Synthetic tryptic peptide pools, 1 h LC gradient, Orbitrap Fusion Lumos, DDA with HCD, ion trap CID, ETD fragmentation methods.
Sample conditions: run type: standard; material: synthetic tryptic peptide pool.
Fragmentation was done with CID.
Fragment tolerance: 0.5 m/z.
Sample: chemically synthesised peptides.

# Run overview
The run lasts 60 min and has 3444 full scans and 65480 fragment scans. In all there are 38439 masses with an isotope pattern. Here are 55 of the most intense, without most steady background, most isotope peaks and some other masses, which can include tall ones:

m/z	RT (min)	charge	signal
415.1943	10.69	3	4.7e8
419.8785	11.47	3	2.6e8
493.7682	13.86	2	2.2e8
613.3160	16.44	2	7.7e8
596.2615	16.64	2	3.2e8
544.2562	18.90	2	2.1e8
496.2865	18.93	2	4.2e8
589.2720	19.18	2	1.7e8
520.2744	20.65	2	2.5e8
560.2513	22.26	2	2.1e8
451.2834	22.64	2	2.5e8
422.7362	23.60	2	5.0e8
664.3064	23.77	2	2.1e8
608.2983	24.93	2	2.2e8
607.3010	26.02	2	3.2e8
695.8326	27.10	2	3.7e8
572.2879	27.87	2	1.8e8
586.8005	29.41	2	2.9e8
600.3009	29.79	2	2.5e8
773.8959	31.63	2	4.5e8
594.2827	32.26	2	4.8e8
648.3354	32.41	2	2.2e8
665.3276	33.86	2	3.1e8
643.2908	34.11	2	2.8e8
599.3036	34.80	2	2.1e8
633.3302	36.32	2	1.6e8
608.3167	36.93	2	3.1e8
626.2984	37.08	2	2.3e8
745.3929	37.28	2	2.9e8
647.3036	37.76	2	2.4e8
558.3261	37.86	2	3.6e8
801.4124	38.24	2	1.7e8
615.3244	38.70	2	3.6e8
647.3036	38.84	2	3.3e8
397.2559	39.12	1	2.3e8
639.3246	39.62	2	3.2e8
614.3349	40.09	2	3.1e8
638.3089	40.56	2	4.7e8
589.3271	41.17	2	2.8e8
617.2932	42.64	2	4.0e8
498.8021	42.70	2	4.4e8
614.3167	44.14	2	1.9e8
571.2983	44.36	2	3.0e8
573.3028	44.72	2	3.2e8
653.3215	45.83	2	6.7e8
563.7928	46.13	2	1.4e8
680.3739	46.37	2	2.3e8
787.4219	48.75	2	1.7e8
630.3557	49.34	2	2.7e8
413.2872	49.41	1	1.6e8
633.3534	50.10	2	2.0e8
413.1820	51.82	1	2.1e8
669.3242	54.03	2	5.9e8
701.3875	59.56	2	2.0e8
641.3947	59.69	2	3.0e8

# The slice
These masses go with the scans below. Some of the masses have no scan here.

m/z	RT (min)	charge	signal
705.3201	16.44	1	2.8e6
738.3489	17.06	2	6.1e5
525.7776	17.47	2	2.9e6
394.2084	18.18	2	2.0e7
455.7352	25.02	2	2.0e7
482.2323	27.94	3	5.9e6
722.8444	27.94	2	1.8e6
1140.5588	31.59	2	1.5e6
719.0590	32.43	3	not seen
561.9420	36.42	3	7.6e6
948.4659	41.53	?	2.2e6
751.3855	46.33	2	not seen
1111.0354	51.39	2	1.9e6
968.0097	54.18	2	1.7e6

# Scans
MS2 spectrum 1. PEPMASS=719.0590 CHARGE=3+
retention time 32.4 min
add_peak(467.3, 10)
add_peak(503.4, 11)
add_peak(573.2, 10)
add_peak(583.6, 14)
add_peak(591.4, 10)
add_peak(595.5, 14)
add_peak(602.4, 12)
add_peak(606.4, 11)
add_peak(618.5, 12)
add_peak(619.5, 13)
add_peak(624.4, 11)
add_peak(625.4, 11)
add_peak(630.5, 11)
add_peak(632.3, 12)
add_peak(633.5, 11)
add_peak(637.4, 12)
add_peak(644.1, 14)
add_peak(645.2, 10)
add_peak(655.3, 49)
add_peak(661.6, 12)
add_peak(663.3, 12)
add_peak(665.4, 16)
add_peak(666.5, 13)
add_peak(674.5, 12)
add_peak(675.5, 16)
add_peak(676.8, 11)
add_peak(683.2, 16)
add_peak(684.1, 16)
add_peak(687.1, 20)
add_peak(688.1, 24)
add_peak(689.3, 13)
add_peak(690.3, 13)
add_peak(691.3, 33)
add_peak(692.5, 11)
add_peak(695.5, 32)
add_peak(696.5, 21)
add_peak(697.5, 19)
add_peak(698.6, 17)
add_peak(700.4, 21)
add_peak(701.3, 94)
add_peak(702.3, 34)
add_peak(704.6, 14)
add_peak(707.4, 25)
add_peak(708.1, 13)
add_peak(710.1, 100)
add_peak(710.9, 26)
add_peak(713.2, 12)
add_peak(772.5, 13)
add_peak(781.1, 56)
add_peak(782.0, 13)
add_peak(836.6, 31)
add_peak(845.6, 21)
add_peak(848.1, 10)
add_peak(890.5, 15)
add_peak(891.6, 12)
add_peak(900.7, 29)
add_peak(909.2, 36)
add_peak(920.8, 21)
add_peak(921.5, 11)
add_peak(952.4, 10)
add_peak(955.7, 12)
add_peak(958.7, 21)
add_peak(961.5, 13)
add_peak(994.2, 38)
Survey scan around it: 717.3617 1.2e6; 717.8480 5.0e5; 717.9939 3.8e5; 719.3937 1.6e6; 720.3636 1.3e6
Rank 1: APAVQQPFINKASNSVLQSR
Confidence in the match: 0.99
Annotation: 467.3 b5, 503.4 y4, 595.5 b6, 602.4 y5 or y11(2+), 695.5 y19(3+), 781.1 y14(2+), 890.5 y8, 909.2 y16(2+), 952.4 b9, 958.7 y17(2+), 961.5 y9, 994.2 y18(2+)

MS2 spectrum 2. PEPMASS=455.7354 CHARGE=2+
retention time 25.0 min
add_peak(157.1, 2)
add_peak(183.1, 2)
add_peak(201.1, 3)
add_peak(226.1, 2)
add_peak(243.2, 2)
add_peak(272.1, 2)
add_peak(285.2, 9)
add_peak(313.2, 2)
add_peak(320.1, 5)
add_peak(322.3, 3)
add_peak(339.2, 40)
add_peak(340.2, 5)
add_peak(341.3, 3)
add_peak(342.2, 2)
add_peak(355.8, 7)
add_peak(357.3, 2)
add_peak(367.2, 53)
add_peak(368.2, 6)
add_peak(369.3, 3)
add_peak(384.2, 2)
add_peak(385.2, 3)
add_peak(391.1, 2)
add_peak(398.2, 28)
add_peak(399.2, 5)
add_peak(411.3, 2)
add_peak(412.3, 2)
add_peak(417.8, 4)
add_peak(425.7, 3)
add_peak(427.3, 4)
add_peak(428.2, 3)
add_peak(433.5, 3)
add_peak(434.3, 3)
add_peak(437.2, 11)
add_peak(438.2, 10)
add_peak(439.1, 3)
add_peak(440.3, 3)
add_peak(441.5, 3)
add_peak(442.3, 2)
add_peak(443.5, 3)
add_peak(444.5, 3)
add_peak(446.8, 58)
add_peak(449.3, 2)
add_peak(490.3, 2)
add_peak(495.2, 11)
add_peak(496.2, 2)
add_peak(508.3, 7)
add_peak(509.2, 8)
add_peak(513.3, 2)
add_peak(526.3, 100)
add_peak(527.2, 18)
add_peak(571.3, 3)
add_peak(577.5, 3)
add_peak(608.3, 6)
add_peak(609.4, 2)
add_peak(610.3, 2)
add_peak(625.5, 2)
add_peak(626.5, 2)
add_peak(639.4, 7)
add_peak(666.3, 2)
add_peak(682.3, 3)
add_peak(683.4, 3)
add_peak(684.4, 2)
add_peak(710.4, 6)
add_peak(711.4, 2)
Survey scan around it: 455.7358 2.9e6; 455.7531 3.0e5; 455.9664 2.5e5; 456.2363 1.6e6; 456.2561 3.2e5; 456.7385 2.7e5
Rank 1: EAAIQLHE
Confidence in the match: 0.99
Annotation: 201.1 b2, 285.2 y2, 367.2 b4-H2O, 368.2 b4-H2O M+1, 385.2 b4, 398.2 y3, 399.2 y3 M+1, 446.8 precursor-H2O(2+), 495.2 b5-H2O, 508.3 y4-H2O, 509.2 y4-NH3, 513.3 b5, 526.3 y4, 527.2 y4 M+1, 608.3 b6-H2O, 626.5 b6, 639.4 y5, 710.4 y6, 711.4 y6 M+1

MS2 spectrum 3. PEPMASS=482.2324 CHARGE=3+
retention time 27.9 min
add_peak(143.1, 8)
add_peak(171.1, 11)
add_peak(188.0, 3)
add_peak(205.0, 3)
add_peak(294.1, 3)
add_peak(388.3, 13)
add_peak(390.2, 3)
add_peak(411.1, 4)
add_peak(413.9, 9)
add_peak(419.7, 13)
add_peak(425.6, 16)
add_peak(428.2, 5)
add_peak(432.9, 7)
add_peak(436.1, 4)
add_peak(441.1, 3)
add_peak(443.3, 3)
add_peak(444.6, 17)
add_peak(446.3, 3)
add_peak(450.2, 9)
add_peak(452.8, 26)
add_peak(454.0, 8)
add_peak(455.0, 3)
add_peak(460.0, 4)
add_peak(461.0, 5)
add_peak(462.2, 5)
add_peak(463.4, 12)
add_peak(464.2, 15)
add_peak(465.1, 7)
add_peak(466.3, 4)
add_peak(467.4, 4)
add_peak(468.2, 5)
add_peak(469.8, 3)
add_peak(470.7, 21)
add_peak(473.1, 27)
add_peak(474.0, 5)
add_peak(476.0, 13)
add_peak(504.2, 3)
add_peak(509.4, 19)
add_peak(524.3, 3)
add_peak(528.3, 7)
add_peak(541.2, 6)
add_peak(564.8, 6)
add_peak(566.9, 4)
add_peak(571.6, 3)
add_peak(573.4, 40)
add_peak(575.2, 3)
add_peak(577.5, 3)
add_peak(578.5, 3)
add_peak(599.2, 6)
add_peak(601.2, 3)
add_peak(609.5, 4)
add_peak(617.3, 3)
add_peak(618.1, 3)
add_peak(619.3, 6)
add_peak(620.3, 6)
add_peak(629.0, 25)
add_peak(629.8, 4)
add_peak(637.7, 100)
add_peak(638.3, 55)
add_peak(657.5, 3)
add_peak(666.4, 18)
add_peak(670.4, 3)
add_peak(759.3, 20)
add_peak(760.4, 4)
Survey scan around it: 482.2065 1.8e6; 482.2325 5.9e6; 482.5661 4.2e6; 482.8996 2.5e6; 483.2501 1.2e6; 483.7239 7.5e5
Rank 1: GLEQIERDNSFH
Confidence in the match: 0.99
Annotation: 171.1 b2, 388.3 y6(2+), 390.2 y3, 413.9 b7(2+), 425.6 y10(3+), 428.2 b4, 452.8 y7(2+), 504.2 y4, 509.4 y8(2+), 541.2 b5, 573.4 y9(2+), 619.3 y5, 629.0 y10-H2O(2+), 637.7 y10(2+), 670.4 b6

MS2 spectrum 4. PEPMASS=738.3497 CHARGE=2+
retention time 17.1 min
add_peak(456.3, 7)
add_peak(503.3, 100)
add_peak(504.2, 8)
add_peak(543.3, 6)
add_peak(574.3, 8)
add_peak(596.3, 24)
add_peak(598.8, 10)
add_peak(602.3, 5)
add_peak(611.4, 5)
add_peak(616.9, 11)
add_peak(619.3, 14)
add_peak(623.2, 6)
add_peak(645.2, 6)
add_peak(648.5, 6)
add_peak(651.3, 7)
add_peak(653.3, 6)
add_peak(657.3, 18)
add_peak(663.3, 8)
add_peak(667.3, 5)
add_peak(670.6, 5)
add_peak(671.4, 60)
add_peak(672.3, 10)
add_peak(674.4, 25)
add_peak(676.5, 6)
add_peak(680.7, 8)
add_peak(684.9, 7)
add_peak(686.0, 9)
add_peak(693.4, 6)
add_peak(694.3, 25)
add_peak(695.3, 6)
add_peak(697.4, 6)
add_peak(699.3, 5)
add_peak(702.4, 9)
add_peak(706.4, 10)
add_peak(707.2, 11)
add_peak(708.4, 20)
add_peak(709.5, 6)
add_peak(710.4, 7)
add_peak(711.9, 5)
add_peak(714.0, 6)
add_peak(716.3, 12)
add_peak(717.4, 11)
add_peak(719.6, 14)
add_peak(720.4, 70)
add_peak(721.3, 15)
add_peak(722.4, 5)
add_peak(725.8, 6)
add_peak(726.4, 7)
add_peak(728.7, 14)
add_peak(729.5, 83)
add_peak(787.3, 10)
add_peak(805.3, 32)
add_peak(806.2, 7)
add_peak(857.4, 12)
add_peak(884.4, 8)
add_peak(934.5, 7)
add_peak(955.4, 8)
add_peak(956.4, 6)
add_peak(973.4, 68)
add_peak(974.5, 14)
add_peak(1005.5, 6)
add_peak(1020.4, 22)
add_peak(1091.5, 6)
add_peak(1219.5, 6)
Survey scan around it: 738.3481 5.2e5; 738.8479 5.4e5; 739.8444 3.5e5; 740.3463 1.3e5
Rank 1: GAQQAYDAPAPSRGS
Confidence in the match: 0.99
Annotation: 456.3 b5, 503.3 y5, 504.2 y5 M+1, 574.3 y6, 602.3 b6-NH3, 619.3 b6, 653.3 y7-H2O, 657.3 b13(2+), 671.4 y7, 672.3 y7 M+1, 674.4 y13(2+), 686.0 b14(2+), 716.3 b7-H2O, 729.5 precursor-H2O(2+), 787.3 b8-H2O, 805.3 b8, 806.2 b8 M+1, 857.4 y9, 884.4 b9-H2O, 955.4 b10-H2O, 973.4 b10, 974.5 b10 M+1, 1020.4 y10, 1091.5 y11, 1219.5 y12

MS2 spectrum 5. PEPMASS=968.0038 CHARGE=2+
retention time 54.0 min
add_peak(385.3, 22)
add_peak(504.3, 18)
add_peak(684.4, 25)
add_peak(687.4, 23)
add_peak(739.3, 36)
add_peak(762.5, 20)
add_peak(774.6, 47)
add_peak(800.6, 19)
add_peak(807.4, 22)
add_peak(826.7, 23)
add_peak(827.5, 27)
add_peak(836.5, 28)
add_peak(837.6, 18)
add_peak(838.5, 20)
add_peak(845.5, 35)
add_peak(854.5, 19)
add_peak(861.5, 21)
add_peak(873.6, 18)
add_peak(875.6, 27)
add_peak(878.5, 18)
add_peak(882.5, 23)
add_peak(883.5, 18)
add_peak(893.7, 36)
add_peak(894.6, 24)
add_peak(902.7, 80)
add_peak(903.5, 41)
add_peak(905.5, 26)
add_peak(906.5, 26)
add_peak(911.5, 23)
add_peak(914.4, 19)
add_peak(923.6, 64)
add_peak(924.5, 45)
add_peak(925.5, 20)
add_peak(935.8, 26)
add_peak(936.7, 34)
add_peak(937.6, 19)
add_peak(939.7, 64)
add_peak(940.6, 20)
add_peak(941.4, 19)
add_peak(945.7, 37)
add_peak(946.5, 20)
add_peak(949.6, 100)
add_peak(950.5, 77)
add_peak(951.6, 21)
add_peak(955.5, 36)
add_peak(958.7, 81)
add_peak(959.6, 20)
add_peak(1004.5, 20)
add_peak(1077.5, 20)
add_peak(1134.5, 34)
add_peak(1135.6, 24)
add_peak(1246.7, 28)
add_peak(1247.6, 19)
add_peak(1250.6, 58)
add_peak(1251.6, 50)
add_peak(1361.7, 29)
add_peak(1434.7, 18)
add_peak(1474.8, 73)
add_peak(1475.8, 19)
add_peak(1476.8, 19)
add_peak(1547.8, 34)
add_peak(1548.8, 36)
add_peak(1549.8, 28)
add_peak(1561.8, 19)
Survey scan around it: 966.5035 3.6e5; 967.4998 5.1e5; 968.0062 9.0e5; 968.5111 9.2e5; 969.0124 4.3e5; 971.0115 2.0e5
Rank 1: SLLDHPVLEELDLSQNL
Confidence in the match: 0.98
Annotation: 762.5 b7, 845.5 b15(2+), 875.6 b8, 902.7 b16(2+), 914.4 y8-NH3, 958.7 precursor-H2O(2+), 1004.5 b9, 1246.7 b11, 1247.6 b11 M+1, 1361.7 b12, 1474.8 b13, 1475.8 b13 M+1, 1561.8 b14

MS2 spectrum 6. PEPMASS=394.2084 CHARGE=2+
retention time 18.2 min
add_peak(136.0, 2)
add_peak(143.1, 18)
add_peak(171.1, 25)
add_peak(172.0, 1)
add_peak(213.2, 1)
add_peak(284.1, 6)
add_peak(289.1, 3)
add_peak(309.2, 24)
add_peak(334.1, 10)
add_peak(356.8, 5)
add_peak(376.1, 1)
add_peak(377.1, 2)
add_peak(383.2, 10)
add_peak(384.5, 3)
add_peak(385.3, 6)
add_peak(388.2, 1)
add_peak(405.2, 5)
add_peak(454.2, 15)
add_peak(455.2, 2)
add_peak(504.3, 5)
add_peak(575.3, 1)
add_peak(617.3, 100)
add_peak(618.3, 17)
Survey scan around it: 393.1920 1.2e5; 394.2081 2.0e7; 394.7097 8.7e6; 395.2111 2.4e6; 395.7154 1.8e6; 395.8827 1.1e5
Rank 1: AVYAVAHG
Confidence in the match: 0.99
Annotation: 143.1 a2, 171.1 b2, 213.2 y2, 284.1 y3, 309.2 y6(2+), 334.1 b3, 356.8 b7(2+), 383.2 y4, 385.3 precursor-H2O(2+), 405.2 b4, 454.2 y5, 455.2 y5 M+1, 504.3 b5, 575.3 b6, 617.3 y6, 618.3 y6 M+1

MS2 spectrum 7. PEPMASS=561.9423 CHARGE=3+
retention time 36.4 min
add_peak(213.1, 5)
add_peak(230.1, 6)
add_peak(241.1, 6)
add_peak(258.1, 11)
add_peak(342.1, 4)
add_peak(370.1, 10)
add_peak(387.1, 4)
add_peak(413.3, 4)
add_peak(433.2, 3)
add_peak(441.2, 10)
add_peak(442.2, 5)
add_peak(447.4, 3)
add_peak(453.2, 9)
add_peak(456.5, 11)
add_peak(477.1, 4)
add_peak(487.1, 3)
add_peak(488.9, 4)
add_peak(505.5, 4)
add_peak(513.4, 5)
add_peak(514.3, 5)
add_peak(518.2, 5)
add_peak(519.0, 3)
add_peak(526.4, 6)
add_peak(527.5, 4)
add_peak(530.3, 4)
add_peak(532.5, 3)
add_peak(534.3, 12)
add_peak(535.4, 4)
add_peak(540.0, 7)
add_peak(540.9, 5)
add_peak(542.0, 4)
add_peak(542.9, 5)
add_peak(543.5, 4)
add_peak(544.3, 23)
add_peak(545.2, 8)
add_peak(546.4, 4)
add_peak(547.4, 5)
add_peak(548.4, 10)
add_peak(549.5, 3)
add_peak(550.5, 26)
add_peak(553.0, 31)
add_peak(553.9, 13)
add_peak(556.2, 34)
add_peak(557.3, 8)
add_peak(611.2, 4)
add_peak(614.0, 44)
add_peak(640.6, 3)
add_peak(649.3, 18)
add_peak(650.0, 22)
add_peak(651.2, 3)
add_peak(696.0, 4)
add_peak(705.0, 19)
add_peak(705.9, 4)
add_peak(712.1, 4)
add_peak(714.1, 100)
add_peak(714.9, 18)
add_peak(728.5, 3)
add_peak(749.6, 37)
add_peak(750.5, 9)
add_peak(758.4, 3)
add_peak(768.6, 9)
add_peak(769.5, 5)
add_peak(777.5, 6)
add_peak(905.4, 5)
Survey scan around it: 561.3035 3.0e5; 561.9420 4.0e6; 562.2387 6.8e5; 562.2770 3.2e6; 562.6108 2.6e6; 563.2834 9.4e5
Rank 1: WAEALSDFTHLHEK
Confidence in the match: 0.99
Annotation: 230.1 a2, 258.1 b2, 387.1 b3, 413.3 y3, 456.5 y7(2+), 526.4 y4, 548.4 y9-H2O(2+), 556.2 precursor-H2O(3+), 614.0 y10(2+), 649.3 y11(2+), 705.0 b12(2+) or y12-H2O(2+), 714.1 y12(2+), 749.6 y13(2+)

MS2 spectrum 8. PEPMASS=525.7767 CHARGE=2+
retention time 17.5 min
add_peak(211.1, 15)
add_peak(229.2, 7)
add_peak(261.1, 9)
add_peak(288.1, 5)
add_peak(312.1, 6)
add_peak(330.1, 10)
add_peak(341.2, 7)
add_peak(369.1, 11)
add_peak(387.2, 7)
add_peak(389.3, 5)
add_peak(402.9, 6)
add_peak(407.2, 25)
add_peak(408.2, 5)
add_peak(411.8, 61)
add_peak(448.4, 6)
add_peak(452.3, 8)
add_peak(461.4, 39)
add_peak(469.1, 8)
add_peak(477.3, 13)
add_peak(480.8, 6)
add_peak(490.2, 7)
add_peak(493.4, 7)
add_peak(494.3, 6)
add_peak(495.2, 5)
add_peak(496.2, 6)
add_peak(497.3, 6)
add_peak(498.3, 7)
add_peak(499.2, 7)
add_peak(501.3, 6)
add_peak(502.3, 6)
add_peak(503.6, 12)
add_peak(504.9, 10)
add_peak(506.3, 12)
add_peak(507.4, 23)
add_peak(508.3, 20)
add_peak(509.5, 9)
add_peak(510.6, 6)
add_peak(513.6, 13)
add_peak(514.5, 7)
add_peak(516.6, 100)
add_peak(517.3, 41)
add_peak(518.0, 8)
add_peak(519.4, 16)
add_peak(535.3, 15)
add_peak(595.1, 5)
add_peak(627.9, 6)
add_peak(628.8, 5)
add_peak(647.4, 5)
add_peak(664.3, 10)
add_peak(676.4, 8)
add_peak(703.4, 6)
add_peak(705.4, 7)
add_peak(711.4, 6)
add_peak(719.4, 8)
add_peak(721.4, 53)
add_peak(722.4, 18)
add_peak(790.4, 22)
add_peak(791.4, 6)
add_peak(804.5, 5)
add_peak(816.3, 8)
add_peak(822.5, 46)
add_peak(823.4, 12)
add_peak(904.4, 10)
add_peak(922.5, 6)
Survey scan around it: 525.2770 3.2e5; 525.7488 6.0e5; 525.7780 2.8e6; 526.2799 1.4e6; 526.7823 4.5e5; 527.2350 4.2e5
Rank 1: IDTGEKPYK
Confidence in the match: 0.99
Annotation: 211.1 b2-H2O, 229.2 b2, 312.1 b3-H2O, 330.1 b3, 369.1 b4-H2O, 387.2 b4, 389.3 y3-H2O, 407.2 y3, 408.2 y3 M+1, 411.8 y7(2+), 498.3 b5-H2O, 516.6 precursor-H2O(2+), 535.3 y4, 647.4 y5-NH3, 664.3 y5, 703.4 y6-H2O, 721.4 y6, 722.4 y6 M+1, 804.5 y7-H2O, 822.5 y7, 823.4 y7 M+1, 904.4 b8

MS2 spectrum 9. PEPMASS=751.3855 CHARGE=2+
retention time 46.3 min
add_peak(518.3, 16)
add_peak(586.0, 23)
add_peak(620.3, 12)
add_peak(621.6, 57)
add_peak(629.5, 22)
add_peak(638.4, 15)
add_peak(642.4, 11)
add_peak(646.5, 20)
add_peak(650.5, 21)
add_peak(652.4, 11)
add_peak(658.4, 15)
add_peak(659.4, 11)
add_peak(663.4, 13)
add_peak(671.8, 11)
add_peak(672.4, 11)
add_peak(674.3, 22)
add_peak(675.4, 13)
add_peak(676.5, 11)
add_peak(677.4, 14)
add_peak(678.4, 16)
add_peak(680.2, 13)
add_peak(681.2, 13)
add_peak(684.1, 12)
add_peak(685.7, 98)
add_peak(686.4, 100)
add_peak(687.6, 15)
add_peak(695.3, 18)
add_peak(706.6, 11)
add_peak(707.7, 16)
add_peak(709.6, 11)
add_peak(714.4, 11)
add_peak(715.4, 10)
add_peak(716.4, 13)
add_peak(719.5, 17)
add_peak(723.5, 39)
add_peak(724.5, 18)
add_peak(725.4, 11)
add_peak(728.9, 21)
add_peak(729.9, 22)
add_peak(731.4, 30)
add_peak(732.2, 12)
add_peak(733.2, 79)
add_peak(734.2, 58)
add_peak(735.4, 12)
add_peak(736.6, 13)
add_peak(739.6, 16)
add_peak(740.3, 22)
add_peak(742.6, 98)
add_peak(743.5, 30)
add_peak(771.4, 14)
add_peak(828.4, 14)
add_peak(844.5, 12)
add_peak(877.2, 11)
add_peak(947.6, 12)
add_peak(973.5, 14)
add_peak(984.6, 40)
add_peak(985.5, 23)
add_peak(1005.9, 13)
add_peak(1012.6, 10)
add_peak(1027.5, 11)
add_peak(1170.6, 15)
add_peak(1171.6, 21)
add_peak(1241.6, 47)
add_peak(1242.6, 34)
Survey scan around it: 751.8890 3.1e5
Rank 1: AALSDAELGRWAEL
Confidence in the match: 0.99
Annotation: 518.3 y4, 621.6 b12(2+), 658.4 b7, 674.3 y5, 731.4 y6, 732.2 y6 M+1, 742.6 precursor-H2O(2+), 771.4 b8, 828.4 b9, 844.5 y7, 973.5 y8, 984.6 b10, 985.5 b10 M+1, 1170.6 b11, 1241.6 b12, 1242.6 b12 M+1

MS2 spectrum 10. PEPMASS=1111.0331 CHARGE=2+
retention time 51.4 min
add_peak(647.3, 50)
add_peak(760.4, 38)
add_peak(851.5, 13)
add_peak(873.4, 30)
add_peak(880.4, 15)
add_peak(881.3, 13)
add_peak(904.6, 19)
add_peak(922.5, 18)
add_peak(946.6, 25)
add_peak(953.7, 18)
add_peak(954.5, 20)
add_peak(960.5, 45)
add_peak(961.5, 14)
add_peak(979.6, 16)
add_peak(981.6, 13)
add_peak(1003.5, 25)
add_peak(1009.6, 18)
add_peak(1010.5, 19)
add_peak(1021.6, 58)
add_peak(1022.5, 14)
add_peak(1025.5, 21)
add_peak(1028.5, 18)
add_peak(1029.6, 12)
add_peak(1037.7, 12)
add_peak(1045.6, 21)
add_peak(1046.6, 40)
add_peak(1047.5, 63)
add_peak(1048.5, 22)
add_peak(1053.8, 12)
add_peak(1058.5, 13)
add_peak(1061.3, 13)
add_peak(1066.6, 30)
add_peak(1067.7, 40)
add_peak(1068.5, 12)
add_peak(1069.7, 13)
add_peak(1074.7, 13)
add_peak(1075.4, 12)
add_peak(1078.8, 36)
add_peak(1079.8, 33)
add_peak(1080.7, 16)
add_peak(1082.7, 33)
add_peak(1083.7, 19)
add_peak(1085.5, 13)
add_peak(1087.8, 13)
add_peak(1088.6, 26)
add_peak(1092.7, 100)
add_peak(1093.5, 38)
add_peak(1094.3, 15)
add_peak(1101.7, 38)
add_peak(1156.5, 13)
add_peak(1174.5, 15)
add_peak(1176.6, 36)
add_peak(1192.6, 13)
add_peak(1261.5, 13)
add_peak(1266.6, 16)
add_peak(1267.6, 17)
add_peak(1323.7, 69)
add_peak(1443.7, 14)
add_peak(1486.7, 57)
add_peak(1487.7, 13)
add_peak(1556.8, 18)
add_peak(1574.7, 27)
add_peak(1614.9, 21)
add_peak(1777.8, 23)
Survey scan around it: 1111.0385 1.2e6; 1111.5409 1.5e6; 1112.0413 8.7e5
Rank 1: ALSTAYQYFESSLIDEDLR
Confidence in the match: 0.99
Annotation: 647.3 y5, 760.4 y6, 873.4 y7, 880.4 b8-H2O, 960.5 y8, 961.5 y8 M+1, 1028.5 b9-NH3, 1029.6 b9-NH3 M+1, 1045.6 b9, 1047.5 y9, 1048.5 y9 M+1, 1101.7 precursor-H2O(2+), 1156.5 b10-H2O, 1174.5 b10, 1176.6 y10, 1261.5 b11, 1323.7 y11, 1443.7 b13-H2O, 1486.7 y12, 1487.7 y12 M+1, 1556.8 b14-H2O, 1574.7 b14, 1614.9 y13, 1777.8 y14

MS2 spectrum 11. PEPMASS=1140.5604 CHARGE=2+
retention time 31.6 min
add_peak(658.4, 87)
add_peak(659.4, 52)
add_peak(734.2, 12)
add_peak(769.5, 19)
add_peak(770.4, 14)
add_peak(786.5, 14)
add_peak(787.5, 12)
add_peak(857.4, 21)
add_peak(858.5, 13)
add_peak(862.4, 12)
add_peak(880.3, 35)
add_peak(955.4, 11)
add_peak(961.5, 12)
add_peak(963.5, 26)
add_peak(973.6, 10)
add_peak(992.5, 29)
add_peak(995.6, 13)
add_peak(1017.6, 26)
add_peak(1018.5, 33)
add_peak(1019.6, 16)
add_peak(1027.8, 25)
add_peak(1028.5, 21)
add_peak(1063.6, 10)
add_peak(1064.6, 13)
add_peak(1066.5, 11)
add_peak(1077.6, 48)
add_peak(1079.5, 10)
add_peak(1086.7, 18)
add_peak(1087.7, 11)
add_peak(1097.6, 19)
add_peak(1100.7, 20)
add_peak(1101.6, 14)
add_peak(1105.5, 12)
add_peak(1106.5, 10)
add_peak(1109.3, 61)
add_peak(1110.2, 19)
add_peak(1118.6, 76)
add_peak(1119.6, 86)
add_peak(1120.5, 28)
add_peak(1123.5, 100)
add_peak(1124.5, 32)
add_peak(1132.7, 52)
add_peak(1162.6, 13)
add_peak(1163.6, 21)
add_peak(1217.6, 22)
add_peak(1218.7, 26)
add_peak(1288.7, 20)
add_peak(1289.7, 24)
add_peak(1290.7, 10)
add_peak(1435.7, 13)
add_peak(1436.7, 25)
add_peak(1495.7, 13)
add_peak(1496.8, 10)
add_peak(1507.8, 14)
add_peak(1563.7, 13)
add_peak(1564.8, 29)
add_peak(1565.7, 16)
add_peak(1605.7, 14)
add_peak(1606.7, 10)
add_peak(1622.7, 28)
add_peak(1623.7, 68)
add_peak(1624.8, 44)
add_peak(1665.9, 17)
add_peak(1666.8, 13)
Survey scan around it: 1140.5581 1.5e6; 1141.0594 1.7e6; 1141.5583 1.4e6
Rank 1: ILAGC[Carbamidomethyl]TTGAM[Oxidation]AVTC[Carbamidomethyl]AQPTDVVK
Confidence in the match: 0.99
Annotation: 658.4 y6, 769.5 y7-NH3, 786.5 y7, 857.4 y8, 858.5 y8 M+1, 963.5 y18(2+), 992.5 b10, 1017.6 y9, 1063.6 b11, 1118.6 y10, 1162.6 b12, 1217.6 y11, 1288.7 y12, 1435.7 y13, 1563.7 y15, 1605.7 b16-NH3, 1606.7 b16-NH3 M+1, 1622.7 b16

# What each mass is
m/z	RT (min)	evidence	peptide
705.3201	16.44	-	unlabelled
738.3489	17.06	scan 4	GAQQAYDAPAPSRGS
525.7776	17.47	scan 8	IDTGEKPYK
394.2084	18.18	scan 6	AVYAVAHG
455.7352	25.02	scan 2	EAAIQLHE
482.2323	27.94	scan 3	GLEQIERDNSFH
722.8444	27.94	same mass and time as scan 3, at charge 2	GLEQIERDNSFH
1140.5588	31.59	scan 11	ILAGC[Carbamidomethyl]TTGAM[Oxidation]AVTC[Carbamidomethyl]AQPTDVVK
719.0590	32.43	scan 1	APAVQQPFINKASNSVLQSR
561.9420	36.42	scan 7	WAEALSDFTHLHEK
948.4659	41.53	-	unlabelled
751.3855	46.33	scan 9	AALSDAELGRWAEL
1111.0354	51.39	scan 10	ALSTAYQYFESSLIDEDLR
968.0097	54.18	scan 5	SLLDHPVLEELDLSQNL